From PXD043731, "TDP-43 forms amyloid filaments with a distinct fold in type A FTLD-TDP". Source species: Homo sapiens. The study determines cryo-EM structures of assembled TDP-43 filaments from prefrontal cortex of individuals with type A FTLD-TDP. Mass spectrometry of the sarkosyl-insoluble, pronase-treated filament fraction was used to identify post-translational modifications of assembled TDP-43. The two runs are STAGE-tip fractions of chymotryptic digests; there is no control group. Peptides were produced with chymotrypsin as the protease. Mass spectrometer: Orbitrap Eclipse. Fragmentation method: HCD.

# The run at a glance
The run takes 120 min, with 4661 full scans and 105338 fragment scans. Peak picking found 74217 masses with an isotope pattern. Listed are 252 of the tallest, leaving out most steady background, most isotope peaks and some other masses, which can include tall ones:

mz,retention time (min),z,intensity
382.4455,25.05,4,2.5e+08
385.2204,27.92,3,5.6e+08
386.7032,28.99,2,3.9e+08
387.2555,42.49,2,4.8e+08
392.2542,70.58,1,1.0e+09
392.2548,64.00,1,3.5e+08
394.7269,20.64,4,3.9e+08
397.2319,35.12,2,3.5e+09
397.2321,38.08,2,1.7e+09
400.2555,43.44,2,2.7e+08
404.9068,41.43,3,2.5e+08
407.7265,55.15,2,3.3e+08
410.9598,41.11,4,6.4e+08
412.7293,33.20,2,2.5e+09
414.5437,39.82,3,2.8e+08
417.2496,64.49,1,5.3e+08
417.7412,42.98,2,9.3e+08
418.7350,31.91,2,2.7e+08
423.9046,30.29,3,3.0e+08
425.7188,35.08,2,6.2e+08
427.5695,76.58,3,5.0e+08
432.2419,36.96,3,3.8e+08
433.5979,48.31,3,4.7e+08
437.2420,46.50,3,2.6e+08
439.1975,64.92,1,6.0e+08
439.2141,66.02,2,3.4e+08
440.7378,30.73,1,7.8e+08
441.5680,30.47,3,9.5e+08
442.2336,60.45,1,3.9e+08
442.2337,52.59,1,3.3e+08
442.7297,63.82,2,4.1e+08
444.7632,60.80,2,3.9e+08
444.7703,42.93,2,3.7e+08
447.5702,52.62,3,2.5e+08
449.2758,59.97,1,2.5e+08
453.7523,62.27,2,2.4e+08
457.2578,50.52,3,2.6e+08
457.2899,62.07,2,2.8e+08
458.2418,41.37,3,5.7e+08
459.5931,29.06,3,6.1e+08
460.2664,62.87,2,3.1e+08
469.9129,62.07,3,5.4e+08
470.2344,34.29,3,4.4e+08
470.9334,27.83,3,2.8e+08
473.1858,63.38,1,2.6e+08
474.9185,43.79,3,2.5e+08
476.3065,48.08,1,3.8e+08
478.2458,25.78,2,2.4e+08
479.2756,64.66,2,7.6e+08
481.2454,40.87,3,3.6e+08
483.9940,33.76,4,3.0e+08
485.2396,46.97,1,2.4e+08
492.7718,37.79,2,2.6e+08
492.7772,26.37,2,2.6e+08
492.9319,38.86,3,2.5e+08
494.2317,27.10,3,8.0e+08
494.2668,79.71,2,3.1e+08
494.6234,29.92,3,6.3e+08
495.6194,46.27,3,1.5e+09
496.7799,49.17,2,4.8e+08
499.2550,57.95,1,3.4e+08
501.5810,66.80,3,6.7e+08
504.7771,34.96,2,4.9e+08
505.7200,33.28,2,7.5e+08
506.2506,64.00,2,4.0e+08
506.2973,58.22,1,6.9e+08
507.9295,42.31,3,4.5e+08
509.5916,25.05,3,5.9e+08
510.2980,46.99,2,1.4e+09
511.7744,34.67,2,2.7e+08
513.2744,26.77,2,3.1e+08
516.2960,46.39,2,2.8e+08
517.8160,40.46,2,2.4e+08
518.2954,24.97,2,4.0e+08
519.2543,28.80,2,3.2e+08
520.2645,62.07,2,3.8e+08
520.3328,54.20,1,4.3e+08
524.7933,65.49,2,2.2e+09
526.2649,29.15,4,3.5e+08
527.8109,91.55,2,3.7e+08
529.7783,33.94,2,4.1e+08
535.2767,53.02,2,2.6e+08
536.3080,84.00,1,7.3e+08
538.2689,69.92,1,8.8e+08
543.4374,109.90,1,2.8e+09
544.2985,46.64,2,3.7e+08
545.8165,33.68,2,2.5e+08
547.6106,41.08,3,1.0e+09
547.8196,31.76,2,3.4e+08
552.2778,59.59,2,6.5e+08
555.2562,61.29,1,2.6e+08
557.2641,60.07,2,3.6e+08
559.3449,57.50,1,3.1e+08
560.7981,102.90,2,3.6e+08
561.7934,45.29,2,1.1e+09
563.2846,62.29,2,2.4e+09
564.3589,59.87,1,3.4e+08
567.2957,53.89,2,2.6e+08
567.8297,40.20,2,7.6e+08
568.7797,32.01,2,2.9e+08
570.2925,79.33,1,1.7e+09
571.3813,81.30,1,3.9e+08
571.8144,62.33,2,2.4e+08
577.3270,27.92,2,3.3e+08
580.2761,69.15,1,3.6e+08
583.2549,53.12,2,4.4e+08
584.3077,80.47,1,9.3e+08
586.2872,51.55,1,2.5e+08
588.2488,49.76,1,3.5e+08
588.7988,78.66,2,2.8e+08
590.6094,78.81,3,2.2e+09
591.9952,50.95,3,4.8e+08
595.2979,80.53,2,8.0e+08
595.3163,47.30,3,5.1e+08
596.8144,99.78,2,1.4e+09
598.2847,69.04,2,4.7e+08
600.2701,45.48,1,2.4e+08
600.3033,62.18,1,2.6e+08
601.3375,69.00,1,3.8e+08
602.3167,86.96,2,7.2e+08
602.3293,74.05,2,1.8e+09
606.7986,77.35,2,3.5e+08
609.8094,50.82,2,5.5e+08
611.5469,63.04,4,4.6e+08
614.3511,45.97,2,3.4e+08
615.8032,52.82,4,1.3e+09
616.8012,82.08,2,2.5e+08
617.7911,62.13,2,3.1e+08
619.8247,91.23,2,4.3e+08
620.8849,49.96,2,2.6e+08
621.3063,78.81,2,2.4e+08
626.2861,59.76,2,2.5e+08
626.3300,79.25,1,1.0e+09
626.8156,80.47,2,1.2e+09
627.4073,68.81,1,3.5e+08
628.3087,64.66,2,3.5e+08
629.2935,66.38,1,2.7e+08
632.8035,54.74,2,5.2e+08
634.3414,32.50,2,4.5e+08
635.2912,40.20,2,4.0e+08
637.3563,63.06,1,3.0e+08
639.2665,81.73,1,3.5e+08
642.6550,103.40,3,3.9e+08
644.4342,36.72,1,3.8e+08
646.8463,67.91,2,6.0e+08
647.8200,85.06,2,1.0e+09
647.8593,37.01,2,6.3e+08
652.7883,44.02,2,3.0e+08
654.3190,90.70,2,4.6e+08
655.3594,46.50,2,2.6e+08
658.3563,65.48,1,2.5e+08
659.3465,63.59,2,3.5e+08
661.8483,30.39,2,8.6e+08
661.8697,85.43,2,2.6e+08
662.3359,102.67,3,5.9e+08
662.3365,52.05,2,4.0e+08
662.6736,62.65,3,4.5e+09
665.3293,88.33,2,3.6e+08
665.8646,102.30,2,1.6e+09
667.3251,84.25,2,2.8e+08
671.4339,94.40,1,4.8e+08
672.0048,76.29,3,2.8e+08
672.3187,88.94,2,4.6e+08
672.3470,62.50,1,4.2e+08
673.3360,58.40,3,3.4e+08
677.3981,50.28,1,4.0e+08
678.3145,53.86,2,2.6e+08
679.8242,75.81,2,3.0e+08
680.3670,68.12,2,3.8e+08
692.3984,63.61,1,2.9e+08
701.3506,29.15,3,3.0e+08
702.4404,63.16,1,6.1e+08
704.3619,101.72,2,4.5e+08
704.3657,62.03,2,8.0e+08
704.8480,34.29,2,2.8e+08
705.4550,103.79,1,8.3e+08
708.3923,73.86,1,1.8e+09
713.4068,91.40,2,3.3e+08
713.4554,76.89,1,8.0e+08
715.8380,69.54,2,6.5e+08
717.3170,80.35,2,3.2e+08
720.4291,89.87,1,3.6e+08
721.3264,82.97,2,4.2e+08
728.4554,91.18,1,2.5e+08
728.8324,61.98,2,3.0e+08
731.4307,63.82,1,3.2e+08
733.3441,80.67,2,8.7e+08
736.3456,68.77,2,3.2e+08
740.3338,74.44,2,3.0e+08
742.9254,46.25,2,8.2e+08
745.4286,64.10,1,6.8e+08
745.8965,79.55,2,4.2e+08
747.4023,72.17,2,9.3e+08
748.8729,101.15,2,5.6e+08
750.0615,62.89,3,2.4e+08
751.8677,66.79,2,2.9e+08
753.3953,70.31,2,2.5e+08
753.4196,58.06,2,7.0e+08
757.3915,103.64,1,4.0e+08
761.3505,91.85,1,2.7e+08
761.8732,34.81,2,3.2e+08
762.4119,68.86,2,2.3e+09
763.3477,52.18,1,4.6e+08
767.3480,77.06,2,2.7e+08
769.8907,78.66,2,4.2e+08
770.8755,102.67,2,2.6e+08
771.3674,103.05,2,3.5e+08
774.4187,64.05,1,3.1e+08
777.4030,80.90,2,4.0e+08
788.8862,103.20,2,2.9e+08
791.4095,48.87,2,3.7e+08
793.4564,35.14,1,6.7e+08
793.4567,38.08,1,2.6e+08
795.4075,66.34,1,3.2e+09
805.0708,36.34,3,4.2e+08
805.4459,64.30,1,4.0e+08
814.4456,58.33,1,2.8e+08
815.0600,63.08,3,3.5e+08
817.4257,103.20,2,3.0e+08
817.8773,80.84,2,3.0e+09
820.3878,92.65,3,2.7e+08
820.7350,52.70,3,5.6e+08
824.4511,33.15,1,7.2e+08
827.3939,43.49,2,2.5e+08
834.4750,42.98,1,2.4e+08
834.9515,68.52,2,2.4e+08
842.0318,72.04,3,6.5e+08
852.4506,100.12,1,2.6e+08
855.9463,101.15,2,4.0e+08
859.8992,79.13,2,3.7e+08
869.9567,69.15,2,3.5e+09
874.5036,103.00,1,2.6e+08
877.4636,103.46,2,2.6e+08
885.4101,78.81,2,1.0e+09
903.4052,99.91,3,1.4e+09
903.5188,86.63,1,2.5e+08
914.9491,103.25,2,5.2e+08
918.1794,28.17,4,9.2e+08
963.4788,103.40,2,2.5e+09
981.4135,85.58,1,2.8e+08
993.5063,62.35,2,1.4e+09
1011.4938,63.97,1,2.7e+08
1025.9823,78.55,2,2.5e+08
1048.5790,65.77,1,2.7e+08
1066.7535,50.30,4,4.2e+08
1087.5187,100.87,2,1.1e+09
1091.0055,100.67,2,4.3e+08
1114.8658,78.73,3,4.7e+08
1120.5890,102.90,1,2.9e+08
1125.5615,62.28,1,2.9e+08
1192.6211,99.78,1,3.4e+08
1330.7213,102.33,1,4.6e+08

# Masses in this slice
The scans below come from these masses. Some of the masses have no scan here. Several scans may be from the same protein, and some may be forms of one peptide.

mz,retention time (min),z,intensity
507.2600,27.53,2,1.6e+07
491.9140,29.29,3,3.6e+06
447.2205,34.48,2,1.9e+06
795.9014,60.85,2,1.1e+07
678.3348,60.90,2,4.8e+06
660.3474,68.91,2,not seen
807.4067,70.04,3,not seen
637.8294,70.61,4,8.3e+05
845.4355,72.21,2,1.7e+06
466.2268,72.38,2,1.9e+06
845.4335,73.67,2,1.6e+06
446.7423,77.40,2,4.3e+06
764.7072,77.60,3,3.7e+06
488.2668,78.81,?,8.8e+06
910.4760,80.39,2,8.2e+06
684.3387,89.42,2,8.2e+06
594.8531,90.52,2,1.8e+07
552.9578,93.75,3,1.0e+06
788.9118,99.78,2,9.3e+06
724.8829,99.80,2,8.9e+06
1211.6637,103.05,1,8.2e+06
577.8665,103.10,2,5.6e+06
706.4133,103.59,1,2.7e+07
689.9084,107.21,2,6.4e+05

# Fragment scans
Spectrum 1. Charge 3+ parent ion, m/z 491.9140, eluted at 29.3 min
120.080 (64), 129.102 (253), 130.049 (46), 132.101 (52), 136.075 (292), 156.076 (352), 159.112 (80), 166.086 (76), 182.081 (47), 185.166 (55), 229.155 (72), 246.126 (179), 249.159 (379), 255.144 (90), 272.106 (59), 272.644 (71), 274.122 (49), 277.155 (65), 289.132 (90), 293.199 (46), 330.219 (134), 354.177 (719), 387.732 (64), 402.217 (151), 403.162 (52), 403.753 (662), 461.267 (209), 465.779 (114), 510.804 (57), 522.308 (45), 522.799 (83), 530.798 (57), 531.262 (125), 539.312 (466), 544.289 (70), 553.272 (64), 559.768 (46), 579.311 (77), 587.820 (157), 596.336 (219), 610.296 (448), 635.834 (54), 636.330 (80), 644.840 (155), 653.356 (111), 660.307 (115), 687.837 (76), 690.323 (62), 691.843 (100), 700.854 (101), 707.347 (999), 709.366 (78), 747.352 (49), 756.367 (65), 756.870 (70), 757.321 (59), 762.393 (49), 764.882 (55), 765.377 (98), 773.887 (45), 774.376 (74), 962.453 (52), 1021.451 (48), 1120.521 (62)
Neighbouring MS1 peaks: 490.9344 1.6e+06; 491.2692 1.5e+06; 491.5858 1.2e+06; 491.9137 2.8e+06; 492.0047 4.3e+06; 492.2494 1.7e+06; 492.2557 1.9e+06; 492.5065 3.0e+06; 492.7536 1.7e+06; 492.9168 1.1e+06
Rank 1: VSAVSHMHDVGVVH (prob. 0.45)
Fragment assignments: 156.076 y1, 159.112 a2, 255.144 y2, 610.296 b12^2+, 687.837 y13^2+, 762.393 y7, 1120.521 b11

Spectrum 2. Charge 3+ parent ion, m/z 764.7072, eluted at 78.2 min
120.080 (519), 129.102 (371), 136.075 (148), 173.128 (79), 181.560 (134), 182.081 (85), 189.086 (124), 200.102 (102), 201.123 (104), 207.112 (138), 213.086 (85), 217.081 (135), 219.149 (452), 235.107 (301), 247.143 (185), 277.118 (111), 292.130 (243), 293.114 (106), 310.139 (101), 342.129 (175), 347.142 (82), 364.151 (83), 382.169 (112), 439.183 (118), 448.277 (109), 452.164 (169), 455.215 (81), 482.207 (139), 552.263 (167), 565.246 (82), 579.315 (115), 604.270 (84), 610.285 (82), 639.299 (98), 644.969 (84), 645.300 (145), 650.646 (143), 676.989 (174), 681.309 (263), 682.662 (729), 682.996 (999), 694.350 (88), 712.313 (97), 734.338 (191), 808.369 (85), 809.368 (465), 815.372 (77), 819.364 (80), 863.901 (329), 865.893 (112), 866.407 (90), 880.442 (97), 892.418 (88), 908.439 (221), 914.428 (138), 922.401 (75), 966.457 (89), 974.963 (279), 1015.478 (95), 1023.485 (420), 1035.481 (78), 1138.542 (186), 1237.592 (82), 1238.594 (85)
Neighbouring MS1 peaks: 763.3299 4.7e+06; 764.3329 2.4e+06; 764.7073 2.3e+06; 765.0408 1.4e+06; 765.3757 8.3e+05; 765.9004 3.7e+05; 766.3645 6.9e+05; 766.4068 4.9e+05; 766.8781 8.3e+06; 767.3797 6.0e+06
Rank 1: VFPPDEIEQVSNKDDMKTSL (prob. 0.90)
Fragment assignments: 120.080 immonium F, 201.123 y2-H2O, 219.149 a2, 247.143 b2, 310.139 internal PPD, 342.129 internal PDE, 439.183 internal PPDE, 448.277 y4, 455.215 internal PDEI, 552.263 internal PPDEI, 579.315 y5, 681.309 internal PPDEIE, 682.662 y18^3+, 682.996 y18^3+ iso1, 694.350 y6, 712.313 internal PDEIEQ, 809.368 y7, 966.457 y17-NH3^2+, 974.963 y17^2+, 1023.485 y18^2+, 1138.542 y10, 1237.592 y11, 1238.594 y11 iso1

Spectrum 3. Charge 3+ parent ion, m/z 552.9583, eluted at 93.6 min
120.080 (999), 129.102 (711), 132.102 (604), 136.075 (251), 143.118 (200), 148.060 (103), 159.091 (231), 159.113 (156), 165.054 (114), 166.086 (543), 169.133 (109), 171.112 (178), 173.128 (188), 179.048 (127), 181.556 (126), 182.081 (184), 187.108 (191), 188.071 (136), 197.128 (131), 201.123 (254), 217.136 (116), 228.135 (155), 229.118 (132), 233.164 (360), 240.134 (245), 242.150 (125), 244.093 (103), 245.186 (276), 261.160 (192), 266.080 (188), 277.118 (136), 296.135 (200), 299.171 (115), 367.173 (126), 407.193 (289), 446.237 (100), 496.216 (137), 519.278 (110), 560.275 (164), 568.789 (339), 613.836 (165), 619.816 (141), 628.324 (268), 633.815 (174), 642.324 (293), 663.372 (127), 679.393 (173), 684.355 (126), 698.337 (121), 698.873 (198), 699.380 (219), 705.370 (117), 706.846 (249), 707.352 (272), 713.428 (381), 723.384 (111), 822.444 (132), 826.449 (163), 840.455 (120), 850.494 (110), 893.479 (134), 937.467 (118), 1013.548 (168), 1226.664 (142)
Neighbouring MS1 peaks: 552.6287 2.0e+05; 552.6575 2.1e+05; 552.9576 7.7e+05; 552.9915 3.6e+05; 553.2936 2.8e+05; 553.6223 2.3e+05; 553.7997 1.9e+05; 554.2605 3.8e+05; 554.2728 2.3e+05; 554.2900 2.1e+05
Rank 1: TGHAEKVGIENFELL (prob. 0.99)
Fragment assignments: 120.080 immonium F, 132.102 y1, 245.186 y2, 296.135 b3, 367.173 b4, 496.216 b5, 519.278 y14^3+, 560.275 b11-NH3^2+, 568.789 b11^2+, 633.815 b12-NH3^2+, 642.324 b12^2+, 698.337 b13-NH3^2+, 705.370 b7-H2O, 706.846 b13^2+, 707.352 b13^2+ iso1, 723.384 b7, 893.479 b9

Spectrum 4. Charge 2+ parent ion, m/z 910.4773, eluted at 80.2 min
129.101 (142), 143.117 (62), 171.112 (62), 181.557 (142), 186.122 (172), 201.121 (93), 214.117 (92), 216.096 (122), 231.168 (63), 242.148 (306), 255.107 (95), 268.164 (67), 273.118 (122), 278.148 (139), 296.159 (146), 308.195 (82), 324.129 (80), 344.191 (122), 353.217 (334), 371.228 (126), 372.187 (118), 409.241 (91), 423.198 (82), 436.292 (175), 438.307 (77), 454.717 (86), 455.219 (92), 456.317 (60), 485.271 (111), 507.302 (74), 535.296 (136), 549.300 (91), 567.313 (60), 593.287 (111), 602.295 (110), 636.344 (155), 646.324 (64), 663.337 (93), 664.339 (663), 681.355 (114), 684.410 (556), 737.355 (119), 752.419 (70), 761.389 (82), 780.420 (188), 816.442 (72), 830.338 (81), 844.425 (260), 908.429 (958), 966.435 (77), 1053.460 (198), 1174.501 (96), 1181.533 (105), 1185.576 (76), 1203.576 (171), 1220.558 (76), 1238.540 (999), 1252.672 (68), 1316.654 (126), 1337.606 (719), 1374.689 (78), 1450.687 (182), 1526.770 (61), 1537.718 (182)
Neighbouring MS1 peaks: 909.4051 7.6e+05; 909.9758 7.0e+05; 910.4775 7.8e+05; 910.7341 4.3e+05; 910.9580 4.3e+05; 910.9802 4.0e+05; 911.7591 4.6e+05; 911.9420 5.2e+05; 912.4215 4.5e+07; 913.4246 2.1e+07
Rank 1: IQVGHEPM[+15.9949]PPTLGTNVL picked at isotope +1 (prob. 0.98)
Fragment assignments: 231.168 y2, 242.148 b2, 255.107 internal GTN-H2O, 273.118 internal GTN, 278.148 internal PPT-H2O, 296.159 internal PPT, 324.129 internal GHE, 372.187 internal GTNV, 409.241 internal PPTL, 423.198 internal VGHE, 454.717 b8^2+, 455.219 b8^2+ iso1, 485.271 y5-H2O, 507.302 a5, 535.296 b5, 567.313 internal PPTLGT, 593.287 b11-H2O^2+, 602.295 b11^2+, 636.344 a6, 646.324 b6-H2O, 664.339 b6, 761.389 b7, 844.425 b16^2+, 908.429 b8, 1185.576 b11-H2O, 1203.576 b11, 1316.654 b12

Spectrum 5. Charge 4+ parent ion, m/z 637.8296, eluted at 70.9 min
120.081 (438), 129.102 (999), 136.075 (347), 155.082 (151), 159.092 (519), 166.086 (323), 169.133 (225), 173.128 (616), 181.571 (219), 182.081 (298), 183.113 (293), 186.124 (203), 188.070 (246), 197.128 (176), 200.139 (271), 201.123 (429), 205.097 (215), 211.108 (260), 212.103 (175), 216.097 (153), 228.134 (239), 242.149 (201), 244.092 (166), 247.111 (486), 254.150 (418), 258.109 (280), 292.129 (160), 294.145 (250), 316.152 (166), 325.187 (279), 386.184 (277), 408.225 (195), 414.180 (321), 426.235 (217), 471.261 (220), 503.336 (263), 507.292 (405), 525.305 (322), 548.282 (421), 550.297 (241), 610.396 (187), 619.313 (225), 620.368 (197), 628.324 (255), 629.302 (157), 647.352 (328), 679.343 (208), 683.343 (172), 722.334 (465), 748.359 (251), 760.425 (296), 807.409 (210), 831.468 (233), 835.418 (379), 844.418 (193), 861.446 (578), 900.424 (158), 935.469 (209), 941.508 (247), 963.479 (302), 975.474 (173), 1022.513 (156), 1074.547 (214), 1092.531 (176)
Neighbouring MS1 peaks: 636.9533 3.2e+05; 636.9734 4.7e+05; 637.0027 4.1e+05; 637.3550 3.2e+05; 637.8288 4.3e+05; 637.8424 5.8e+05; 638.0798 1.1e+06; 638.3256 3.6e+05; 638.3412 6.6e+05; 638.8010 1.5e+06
Rank 1: KKVFPPDEIEQVSNKDDMKTSL (prob. 0.90)
Fragment assignments: 120.081 immonium F, 129.102 b2^2+, 201.123 y2-H2O, 471.261 b8^2+, 503.336 b4, 619.313 y11^2+, 647.352 b11-H2O^2+, 683.343 y12^2+, 807.409 y21^3+, 941.508 b8

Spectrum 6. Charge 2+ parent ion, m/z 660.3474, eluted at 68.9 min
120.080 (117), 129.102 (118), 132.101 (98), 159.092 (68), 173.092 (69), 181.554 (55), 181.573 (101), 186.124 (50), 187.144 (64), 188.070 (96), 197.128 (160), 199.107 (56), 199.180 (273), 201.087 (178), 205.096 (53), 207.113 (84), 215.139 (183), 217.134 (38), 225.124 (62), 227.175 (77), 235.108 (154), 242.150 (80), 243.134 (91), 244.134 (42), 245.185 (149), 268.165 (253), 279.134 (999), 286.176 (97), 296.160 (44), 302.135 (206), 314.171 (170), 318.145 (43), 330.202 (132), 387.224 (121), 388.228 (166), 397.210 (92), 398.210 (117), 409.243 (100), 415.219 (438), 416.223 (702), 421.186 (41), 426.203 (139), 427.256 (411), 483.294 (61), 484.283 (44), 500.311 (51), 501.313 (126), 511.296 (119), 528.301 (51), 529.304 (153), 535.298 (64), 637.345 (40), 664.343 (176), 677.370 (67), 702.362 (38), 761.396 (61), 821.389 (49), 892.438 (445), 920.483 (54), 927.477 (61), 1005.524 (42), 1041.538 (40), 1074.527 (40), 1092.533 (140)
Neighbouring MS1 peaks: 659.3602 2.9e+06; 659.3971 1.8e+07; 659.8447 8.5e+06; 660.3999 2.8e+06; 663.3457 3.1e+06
Rank 1: IQVGHEPMPPTL picked at isotope +1 (prob. 0.99)
Fragment assignments: 132.101 y1, 215.139 y2-H2O, 225.124 b2-NH3, 242.150 b2, 296.160 internal PPT, 330.202 y3, 409.243 y4-H2O, 421.186 internal GHEP, 427.256 y4, 535.298 b5, 637.345 y6-H2O, 664.343 b6, 761.396 b7, 892.438 b8

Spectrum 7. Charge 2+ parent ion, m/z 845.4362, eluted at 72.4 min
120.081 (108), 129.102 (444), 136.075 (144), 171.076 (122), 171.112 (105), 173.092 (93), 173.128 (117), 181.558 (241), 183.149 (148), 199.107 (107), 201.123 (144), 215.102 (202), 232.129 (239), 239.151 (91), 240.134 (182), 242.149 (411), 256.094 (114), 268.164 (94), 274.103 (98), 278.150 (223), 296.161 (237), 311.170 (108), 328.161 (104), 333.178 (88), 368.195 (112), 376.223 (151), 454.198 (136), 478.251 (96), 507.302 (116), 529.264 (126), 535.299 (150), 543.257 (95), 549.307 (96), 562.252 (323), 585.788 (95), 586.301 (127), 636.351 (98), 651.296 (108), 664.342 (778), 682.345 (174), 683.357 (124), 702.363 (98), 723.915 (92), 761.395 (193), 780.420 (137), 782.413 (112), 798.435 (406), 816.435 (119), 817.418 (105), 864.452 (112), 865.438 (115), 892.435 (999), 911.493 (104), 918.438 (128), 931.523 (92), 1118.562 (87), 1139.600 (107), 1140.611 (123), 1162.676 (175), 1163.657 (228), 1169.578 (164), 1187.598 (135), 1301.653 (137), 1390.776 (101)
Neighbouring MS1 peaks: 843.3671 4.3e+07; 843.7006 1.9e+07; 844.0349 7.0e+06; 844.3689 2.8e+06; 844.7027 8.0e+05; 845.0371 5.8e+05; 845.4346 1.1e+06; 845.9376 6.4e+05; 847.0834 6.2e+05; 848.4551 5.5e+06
Rank 1: IQVGHEPMPPTLGTNV (prob. 0.99)
Fragment assignments: 215.102 y2-NH3, 232.129 y2, 242.149 b2, 278.150 internal PPT-H2O, 296.161 internal PPT, 333.178 y3, 507.302 a5, 535.299 b5, 585.788 b11-NH3^2+, 636.351 a6, 664.342 b6, 761.395 b7, 780.420 y8-H2O, 798.435 y8, 892.435 b8, 1169.578 b11-H2O, 1187.598 b11

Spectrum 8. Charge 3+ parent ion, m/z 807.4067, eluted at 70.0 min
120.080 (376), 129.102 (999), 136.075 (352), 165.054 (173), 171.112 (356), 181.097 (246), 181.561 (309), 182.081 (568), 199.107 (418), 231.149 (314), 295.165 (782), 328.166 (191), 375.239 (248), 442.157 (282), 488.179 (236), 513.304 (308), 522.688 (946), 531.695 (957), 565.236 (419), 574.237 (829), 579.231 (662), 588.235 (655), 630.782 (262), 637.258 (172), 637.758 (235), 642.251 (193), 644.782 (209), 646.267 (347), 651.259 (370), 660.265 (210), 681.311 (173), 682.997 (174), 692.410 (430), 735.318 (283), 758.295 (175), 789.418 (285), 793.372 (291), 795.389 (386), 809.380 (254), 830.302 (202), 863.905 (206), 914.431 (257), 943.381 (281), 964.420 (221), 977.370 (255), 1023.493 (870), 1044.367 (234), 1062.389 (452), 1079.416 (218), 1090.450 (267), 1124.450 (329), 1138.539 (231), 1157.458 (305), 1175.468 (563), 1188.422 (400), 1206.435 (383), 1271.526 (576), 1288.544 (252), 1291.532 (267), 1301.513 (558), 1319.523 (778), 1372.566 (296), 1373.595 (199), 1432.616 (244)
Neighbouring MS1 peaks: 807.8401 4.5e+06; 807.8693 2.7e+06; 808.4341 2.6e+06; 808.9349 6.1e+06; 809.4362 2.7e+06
Compared with scan 2, the neutral mass is about 128.10 Da heavier. Shared peaks include scan 2's y7, y10 and y18^2+. Moved by the same mass: scan 2's b2 to 375.239 (b3 here).
Rank 1: KVFPPDEIEQVSNKDDMKTSL (prob. 0.60)
Fragment assignments: 120.080 immonium F, 375.239 b3, 795.389 b7-H2O, 809.380 y7, 1023.493 y18^2+, 1138.539 y10

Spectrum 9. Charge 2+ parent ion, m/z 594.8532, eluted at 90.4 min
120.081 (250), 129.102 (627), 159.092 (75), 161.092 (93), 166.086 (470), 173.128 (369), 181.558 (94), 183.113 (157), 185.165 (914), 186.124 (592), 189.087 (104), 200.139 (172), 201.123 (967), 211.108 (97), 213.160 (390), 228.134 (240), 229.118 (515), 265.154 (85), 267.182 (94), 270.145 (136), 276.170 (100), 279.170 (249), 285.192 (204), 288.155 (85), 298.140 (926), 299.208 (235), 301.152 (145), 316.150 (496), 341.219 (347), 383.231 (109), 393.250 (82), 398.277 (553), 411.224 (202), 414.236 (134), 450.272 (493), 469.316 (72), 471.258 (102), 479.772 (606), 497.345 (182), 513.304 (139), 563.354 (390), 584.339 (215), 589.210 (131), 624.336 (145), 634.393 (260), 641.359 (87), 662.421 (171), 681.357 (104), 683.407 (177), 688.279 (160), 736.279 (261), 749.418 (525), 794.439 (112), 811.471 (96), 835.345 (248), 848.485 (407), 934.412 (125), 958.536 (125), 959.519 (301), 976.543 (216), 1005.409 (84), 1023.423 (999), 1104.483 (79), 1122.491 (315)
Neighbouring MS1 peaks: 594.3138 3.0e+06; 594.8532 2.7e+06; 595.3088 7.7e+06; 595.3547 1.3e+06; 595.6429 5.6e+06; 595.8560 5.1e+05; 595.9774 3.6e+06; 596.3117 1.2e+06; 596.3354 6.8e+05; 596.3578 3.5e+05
Rank 1: IVQVDGKIGLF (prob. 0.99)
Fragment assignments: 120.081 immonium F, 166.086 y1, 185.165 a2, 213.160 b2, 279.170 y2, 299.208 internal GKI, 301.152 internal DGK, 341.219 b3, 414.236 internal DGKI, 479.772 y9-H2O^2+, 634.393 y6, 749.418 y7, 848.485 y8, 958.536 y9-H2O, 959.519 y9-NH3, 976.543 y9
Probable co-eluting peptide: STVFKDDDDVVIGKVF (3+), giving 189.087 b2, 265.154 y2, 288.155 b3, 393.250 y3, 450.272 y4, 563.354 y5, 662.421 y6, 1023.423 b9, 1122.491 b10

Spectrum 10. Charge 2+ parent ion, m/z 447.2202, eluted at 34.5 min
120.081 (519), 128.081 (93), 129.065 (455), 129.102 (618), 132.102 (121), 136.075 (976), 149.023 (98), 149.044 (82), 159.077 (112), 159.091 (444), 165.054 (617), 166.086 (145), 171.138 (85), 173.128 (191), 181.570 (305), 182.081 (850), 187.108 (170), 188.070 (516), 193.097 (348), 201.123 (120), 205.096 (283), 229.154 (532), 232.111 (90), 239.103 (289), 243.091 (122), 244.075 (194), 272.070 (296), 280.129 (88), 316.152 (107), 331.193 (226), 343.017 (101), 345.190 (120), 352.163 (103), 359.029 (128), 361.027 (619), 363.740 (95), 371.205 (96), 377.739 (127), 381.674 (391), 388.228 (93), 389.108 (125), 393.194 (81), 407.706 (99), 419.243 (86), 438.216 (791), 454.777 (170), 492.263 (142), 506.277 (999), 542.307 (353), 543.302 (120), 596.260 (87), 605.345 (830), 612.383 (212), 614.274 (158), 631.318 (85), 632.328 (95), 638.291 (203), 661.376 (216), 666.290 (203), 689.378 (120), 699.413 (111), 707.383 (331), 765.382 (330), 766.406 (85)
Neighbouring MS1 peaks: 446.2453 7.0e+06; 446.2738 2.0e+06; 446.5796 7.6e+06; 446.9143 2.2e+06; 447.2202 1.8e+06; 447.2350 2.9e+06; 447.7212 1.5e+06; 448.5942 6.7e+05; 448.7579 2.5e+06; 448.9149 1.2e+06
Rank 1: QC[+57.0215]VSRML (prob. 0.99)
Fragment assignments: 132.102 y1, 272.070 b2-NH3, 316.152 b5^2+, 381.674 b6^2+, 419.243 y3, 438.216 precursor-H2O^2+, 506.277 y4, 605.345 y5, 614.274 b5-NH3, 765.382 y6

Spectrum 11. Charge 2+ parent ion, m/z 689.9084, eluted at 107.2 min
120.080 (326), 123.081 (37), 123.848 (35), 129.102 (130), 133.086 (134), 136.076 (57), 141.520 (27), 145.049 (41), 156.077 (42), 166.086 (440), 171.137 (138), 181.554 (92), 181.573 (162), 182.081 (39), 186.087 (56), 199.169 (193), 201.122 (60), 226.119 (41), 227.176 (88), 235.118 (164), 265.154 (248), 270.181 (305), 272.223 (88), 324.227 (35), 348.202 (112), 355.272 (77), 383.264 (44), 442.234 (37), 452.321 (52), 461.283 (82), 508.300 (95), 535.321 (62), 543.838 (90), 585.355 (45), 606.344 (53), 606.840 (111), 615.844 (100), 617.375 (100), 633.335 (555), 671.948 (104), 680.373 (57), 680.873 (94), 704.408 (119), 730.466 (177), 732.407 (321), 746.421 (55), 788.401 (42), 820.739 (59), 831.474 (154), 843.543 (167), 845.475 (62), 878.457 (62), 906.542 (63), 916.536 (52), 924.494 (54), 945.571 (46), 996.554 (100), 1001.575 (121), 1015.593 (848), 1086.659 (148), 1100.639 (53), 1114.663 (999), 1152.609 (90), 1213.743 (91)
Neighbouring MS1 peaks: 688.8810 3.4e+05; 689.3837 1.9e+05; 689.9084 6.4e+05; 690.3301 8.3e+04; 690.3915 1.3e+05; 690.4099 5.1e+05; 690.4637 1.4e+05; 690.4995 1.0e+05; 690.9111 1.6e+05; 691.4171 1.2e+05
Rank 1: VGLIPHLLGDVVF (prob. 0.99)
Fragment assignments: 120.080 immonium F, 129.102 a2, 166.086 y1, 227.176 internal LI, 235.118 internal PH, 265.154 y2, 270.181 b3, 324.227 internal LIP, 348.202 internal IPH, 355.272 a4, 383.264 b4, 461.283 internal LIPH, 508.300 b10^2+, 617.375 b6, 633.335 internal PHLLGD, 730.466 b7, 843.543 b8, 996.554 y9, 1015.593 b10, 1086.659 a11, 1114.663 b11

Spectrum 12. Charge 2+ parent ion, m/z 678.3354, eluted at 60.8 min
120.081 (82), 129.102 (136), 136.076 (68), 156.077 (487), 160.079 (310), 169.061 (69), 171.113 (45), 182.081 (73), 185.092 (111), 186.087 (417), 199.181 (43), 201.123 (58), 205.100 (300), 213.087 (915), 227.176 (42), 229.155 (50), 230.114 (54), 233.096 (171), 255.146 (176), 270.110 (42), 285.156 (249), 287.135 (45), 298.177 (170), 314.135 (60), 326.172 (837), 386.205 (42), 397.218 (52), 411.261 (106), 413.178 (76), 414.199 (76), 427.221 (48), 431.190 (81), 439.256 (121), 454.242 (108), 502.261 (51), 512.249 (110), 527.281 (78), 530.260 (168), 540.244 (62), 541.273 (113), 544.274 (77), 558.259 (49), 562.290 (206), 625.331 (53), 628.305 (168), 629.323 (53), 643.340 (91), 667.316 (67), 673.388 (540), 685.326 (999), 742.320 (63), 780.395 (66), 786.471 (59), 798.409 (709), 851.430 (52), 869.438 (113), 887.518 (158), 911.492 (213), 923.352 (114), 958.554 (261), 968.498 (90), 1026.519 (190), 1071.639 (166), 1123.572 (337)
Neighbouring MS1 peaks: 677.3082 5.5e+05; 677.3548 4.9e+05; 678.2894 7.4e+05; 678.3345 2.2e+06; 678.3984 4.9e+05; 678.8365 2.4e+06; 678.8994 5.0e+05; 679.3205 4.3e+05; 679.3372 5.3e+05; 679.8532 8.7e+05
Rank 1: MTPDILGSSGAAVH (prob. 0.99)
Fragment assignments: 156.077 y1, 205.100 a2, 233.096 b2, 255.146 y2, 287.135 internal SGAA, 314.135 internal TPD, 326.172 internal PDI, 397.218 y4, 427.221 internal TPDI, 439.256 internal PDIL, 454.242 y5, 540.244 b5-H2O, 541.273 y6, 558.259 b5, 562.290 y12^2+, 628.305 y7, 667.316 y8-H2O, 685.326 y8, 780.395 y9-H2O, 798.409 y9, 911.492 y10, 1026.519 y11, 1123.572 y12

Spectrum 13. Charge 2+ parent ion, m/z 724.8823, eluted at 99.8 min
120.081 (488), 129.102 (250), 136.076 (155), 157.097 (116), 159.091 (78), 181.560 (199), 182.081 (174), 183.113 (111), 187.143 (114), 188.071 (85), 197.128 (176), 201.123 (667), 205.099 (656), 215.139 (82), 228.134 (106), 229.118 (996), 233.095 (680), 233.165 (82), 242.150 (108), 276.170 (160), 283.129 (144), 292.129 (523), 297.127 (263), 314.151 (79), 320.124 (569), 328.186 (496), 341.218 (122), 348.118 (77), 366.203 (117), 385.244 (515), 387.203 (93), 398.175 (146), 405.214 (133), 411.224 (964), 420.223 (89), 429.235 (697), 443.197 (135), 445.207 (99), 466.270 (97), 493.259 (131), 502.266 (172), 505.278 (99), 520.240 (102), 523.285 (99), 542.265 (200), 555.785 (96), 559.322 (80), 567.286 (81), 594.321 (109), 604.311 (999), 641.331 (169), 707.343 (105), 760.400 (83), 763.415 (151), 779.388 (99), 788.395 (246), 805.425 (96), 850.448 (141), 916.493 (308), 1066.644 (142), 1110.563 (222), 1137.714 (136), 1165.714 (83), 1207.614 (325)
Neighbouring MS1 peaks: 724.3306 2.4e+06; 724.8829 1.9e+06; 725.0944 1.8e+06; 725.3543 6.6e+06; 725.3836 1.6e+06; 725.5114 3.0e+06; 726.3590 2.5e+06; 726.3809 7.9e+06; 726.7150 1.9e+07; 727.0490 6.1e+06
Rank 1: AGLPPYSPVFKSW (prob. 0.99)
Fragment assignments: 120.081 immonium F, 136.076 immonium Y, 159.091 immonium W, 205.099 y1, 242.150 b3, 292.129 y2, 420.223 y3, 445.207 internal PPYS, 542.265 internal PPYSP, 555.785 y9^2+, 559.322 internal PVFKS, 604.311 y10^2+, 641.331 internal PPYSPV, 763.415 y6, 850.448 y7, 1110.563 y9, 1207.614 y10

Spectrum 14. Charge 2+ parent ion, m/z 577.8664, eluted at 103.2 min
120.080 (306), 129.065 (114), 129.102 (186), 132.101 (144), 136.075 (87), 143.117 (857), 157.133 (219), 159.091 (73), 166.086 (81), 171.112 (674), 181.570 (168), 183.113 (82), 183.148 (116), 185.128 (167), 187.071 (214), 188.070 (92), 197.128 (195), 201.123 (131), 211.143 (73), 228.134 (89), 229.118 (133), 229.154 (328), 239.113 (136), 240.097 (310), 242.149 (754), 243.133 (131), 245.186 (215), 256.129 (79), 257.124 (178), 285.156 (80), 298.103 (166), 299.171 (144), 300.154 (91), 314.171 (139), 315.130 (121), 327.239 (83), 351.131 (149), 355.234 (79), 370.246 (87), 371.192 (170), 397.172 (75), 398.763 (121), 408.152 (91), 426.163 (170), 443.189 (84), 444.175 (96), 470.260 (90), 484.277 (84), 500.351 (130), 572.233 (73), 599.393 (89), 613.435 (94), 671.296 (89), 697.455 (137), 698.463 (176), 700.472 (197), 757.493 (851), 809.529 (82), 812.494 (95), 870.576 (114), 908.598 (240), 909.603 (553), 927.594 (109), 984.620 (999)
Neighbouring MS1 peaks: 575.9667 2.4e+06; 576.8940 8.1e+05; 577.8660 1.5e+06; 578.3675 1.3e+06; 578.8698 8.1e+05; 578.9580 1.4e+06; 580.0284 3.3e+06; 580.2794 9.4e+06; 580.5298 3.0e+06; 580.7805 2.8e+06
Rank 1: AVGGLGSIIRVL (prob. 0.99)
Fragment assignments: 132.101 y1, 143.117 a2, 171.112 b2, 228.134 b3, 285.156 b4, 370.246 y3-NH3, 500.351 y4, 613.435 y5, 700.472 y6, 757.493 y7, 870.576 y8, 927.594 y9, 984.620 y10

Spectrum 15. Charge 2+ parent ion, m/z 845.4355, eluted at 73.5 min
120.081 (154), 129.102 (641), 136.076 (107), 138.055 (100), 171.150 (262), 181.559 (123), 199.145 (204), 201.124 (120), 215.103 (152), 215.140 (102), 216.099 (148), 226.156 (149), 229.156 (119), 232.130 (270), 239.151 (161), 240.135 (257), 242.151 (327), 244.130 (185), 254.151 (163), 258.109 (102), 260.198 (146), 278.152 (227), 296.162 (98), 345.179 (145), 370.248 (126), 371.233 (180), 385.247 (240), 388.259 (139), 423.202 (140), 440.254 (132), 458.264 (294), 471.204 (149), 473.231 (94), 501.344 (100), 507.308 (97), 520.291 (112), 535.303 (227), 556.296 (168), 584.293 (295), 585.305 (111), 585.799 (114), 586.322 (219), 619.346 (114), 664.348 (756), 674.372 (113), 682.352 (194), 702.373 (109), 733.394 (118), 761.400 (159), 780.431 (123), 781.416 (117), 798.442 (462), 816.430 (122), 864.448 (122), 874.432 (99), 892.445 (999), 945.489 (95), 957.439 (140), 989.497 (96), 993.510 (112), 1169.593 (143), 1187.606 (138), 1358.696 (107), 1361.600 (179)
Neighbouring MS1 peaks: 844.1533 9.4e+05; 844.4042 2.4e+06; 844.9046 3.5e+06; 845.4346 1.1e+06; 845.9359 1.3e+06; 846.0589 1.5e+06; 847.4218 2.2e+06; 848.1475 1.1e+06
Same precursor as scan 7. Shared peaks include that scan's b2, b5, b6, b7, b8, b11, y2 and y8.
Rank 1: IQVGHEPMPPTLGTNV (prob. 0.99)
Fragment assignments: 215.103 y2-NH3, 232.130 y2, 242.151 b2, 278.152 internal PPT-H2O, 296.162 internal PPT, 423.202 internal VGHE, 507.308 a5, 535.303 b5, 585.305 b11-H2O^2+, 586.322 y6-H2O, 664.348 b6, 761.400 b7, 780.431 y8-H2O, 781.416 y8-NH3, 798.442 y8, 864.448 a8, 874.432 b8-H2O, 892.445 b8, 989.497 b9, 1169.593 b11-H2O, 1187.606 b11

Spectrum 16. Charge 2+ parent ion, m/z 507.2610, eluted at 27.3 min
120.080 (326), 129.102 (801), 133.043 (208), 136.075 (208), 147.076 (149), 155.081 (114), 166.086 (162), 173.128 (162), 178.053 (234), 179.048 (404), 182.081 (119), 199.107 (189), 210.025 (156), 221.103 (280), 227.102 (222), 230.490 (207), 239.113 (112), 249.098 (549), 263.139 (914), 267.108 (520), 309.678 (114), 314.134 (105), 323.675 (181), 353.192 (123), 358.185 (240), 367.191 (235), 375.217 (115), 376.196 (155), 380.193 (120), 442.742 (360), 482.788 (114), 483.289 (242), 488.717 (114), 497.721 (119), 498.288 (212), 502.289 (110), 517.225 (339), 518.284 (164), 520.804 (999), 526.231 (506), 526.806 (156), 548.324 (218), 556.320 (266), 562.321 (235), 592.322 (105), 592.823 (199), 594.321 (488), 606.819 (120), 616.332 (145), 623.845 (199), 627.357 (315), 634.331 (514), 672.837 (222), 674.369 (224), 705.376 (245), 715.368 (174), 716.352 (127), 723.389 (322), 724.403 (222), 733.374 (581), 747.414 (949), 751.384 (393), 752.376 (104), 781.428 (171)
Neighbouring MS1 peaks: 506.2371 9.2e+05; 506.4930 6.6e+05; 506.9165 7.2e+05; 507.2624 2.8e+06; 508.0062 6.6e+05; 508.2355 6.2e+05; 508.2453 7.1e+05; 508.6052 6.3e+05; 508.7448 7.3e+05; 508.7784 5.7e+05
Rank 1: EHIRQSPF (prob. 0.99)
Fragment assignments: 120.080 immonium F, 166.086 y1, 239.113 a2, 249.098 b2-H2O, 263.139 y2, 267.108 b2, 323.675 b5-H2O^2+, 367.191 b6-H2O^2+, 376.196 b6^2+, 380.193 b3, 442.742 y7^2+, 518.284 b4-H2O, 634.331 y5, 723.389 a6, 733.374 b6-H2O, 747.414 y6, 751.384 b6

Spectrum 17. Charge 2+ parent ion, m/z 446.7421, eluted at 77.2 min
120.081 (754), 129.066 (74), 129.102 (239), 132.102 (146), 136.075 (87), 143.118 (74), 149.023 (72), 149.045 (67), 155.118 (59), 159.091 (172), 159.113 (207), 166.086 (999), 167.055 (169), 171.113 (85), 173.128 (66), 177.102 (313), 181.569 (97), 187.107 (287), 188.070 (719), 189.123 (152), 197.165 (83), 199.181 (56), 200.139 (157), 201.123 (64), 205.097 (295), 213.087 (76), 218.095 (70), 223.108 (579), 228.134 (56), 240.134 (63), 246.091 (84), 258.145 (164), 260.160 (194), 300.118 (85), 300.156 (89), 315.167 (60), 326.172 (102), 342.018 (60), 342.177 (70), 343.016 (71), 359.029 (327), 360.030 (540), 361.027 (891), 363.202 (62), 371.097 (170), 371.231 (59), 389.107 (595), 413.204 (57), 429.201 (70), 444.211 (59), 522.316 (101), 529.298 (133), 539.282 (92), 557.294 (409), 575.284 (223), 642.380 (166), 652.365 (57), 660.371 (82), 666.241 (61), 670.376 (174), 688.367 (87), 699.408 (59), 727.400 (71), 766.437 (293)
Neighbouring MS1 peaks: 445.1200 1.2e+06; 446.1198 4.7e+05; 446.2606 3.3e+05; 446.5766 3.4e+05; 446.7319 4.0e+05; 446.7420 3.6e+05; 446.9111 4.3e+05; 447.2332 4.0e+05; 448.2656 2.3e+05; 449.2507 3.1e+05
Rank 1: KEEGLLGF (prob. 0.95)
Fragment assignments: 120.081 immonium F, 166.086 y1, 205.097 y2-H2O, 223.108 y2, 240.134 b2-H2O, 258.145 b2, 300.156 internal EGL, 429.201 internal EEGL, 444.211 b4, 529.298 a5, 539.282 b5-H2O, 557.294 b5, 642.380 a6, 652.365 b6-H2O, 670.376 b6, 699.408 a7, 727.400 b7

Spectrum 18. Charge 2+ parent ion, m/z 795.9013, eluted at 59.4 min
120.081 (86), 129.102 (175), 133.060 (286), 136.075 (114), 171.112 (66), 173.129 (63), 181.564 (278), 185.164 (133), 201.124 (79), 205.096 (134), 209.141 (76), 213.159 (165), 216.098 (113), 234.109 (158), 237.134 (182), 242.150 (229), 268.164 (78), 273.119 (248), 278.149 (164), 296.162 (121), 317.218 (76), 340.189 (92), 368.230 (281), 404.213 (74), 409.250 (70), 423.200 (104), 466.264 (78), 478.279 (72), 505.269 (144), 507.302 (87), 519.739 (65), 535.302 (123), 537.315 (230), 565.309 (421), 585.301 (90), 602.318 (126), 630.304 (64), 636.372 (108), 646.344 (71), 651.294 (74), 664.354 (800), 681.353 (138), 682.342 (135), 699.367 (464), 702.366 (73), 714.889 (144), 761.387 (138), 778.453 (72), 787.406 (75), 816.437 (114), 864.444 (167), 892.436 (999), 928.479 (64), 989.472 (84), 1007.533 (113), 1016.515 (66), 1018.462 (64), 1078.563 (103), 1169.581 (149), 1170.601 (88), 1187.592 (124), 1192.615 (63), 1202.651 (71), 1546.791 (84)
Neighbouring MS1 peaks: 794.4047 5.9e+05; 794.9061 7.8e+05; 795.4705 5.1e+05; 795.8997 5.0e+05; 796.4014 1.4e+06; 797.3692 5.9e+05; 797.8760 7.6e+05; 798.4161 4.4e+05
Compared with scan 15, the neutral mass is about 99.07 Da lighter. The peaks in common include scan 15's b2, b5, b6, b7, b8 and b11. Shifted by that mass: that scan's y2 to 133.060 (y1 here), y8 to 699.367 (y7 here).
Rank 1: IQVGHEPMPPTLGTN (prob. 0.98)
Fragment assignments: 133.060 y1, 171.112 internal LG, 216.098 y2-H2O, 234.109 y2, 242.150 b2, 273.119 y3-H2O, 278.149 internal PPT-H2O, 296.162 internal PPT, 404.213 y4, 423.200 internal VGHE, 466.264 internal PPTLG, 505.269 y5, 507.302 a5, 535.302 b5, 585.301 b11-H2O^2+, 602.318 y6, 664.354 b6, 681.353 y7-H2O, 682.342 y7-NH3, 699.367 y7, 761.387 b7, 864.444 a8, 892.436 b8, 989.472 b9, 1169.581 b11-H2O, 1187.592 b11

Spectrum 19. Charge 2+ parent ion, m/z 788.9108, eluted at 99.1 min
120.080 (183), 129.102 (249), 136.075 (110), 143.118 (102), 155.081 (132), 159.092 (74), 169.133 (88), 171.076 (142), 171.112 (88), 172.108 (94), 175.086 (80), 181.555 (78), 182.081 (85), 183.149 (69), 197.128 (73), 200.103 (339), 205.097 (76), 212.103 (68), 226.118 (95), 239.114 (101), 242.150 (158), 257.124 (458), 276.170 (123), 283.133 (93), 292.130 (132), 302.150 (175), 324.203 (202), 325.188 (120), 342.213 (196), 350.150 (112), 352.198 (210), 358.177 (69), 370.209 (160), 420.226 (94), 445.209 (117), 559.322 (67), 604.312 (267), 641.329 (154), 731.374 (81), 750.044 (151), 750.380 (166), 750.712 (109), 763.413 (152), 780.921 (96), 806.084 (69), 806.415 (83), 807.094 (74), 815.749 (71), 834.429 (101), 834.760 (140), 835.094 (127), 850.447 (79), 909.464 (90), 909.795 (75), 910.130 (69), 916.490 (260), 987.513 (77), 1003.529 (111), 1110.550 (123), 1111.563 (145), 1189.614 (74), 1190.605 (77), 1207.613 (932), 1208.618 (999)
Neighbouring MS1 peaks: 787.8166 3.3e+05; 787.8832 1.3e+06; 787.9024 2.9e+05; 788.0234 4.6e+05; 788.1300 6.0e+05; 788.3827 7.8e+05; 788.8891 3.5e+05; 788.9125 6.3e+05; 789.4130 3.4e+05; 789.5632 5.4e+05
Compared with scan 13, the neutral mass is about 128.06 Da heavier. The two peak together, so the shorter may have broken off the longer in the ion source. Shared peaks include scan 13's y1, y2, y3, y6, y7, y9, y10 and y10^2+. Moved by the same mass: that scan's b3 to 370.209 (b4 here).
Rank 1: QAGLPPYSPVFKSW (prob. 0.99)
Fragment assignments: 120.080 immonium F, 136.075 immonium Y, 159.092 immonium W, 172.108 a2, 200.103 b2, 205.097 y1, 239.114 b3-H2O, 242.150 internal AGL, 257.124 b3, 292.130 y2, 342.213 a4, 352.198 b4-H2O, 358.177 internal PPY, 370.209 b4, 420.226 y3, 445.209 internal PPYS, 559.322 internal PVFKS, 604.312 y10^2+, 641.329 internal PPYSPV, 763.413 y6, 850.447 y7, 1110.550 y9, 1189.614 y10-H2O, 1207.613 y10, 1208.618 y10 iso1

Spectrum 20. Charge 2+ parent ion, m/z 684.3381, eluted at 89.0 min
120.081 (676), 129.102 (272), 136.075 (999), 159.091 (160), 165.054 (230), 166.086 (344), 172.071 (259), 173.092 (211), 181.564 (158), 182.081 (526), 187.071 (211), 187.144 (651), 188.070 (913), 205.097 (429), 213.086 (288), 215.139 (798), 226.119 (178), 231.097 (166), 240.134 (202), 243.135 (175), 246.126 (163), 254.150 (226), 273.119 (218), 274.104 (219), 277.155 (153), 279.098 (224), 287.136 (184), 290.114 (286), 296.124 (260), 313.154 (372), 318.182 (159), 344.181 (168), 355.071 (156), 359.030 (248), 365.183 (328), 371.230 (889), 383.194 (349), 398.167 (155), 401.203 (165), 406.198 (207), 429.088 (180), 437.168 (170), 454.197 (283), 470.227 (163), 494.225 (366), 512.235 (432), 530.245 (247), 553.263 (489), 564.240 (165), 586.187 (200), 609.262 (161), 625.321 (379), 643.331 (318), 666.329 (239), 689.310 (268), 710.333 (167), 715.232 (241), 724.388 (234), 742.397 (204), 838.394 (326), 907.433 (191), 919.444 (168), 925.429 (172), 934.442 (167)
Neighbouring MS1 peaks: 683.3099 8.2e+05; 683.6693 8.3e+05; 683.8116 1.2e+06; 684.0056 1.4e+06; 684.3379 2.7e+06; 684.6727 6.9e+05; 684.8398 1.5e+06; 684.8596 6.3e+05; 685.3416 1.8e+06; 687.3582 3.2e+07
Rank 1: EGLTELVTATGNY (prob. 0.99)
Fragment assignments: 136.075 immonium Y, 182.081 y1, 187.071 b2, 273.119 internal TGN, 279.098 y2-NH3, 296.124 y2, 344.181 internal LTE, 383.194 b4-H2O, 401.203 b4, 437.168 y4-NH3, 454.197 y4, 512.235 b5-H2O, 530.245 b5, 625.321 b6-H2O, 643.331 b6, 724.388 b7-H2O, 742.397 b7

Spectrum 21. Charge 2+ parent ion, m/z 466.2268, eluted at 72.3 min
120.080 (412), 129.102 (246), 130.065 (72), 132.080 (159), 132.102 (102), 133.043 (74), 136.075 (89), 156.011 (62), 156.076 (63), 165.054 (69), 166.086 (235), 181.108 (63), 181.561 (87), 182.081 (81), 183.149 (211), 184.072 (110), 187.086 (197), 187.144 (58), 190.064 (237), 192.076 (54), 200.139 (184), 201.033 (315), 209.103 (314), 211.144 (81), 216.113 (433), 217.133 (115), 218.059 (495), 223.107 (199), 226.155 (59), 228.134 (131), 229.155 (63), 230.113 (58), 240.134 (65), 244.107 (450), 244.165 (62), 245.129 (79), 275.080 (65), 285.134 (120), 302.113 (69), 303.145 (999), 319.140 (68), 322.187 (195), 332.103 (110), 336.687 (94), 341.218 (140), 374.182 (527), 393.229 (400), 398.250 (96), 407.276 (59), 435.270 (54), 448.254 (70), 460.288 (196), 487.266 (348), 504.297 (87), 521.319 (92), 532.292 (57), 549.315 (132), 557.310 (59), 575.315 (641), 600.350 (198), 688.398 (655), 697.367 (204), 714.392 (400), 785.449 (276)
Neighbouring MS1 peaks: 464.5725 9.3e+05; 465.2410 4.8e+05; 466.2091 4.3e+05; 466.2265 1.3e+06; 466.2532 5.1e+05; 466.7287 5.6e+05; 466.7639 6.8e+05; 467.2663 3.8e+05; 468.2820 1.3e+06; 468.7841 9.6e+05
Rank 1: GC[+57.0215]NLLAHF (prob. 0.99)
Fragment assignments: 120.080 immonium F, 133.043 immonium C(cam), 166.086 y1, 190.064 a2, 218.059 b2, 285.134 y2-H2O, 303.145 y2, 322.187 internal LAH, 332.103 b3, 341.218 internal NLL, 374.182 y3, 435.270 internal LLAH, 487.266 y4, 600.350 y5, 697.367 y6-NH3, 714.392 y6

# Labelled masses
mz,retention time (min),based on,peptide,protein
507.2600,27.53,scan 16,EHIRQSPF,RPS6KA5
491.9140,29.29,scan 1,VSAVSHMHDVGVVH (only a guess),"RPS6KA5, if the peptide is right"
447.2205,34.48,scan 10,QC[+57.0215]VSRML,MTCH1
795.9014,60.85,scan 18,IQVGHEPMPPTLGTN,MTCH1
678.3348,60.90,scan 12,MTPDILGSSGAAVH,RPS6KA5
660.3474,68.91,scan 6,IQVGHEPMPPTL picked at isotope +1,MTCH1
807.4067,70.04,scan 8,KVFPPDEIEQVSNKDDMKTSL (uncertain),"MTCH1, if the peptide is right"
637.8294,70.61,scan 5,KKVFPPDEIEQVSNKDDMKTSL,MTCH1
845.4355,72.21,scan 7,IQVGHEPMPPTLGTNV,MTCH1
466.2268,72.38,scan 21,GC[+57.0215]NLLAHF,MTCH1
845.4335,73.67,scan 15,IQVGHEPMPPTLGTNV,MTCH1
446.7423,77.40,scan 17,KEEGLLGF,MTCH1
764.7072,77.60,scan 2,VFPPDEIEQVSNKDDMKTSL,MTCH1
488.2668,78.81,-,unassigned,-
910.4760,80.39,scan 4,IQVGHEPM[+15.9949]PPTLGTNVL picked at isotope +1,MTCH1
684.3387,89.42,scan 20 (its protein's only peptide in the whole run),EGLTELVTATGNY,RASGRP2 (rests on one peptide)
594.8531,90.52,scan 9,IVQVDGKIGLF,MTCH1
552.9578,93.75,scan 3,TGHAEKVGIENFELL,RPS6KA5
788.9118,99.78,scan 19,QAGLPPYSPVFKSW,MTCH1
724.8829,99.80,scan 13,AGLPPYSPVFKSW,MTCH1
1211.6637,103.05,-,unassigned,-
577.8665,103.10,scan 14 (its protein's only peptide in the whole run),AVGGLGSIIRVL,ARPC5L (rests on one peptide)
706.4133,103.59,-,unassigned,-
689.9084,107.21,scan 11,VGLIPHLLGDVVF,MTCH1

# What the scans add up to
- Scans 2, 4, 5, 6, 7, 9, 10, 11, 13, 15, 17, 18, 19 and 21: 13 peptides of Mitochondrial carrier homolog 1 (MTCH1, Q9NZJ7). These scans cover residues 106-122, 139-149, 170-191, 205-211, 245-252, 254-266, 269-276 and 343-356 of its 389 residues. Scan 8 may belong here too.
- Scans 3, 12 and 16: 3 peptides of Ribosomal protein S6 kinase alpha-5 (RPS6KA5, O75582). These scans cover residues 38-52, 106-113 and 699-712 of its 802 residues. Scan 1 may belong here too.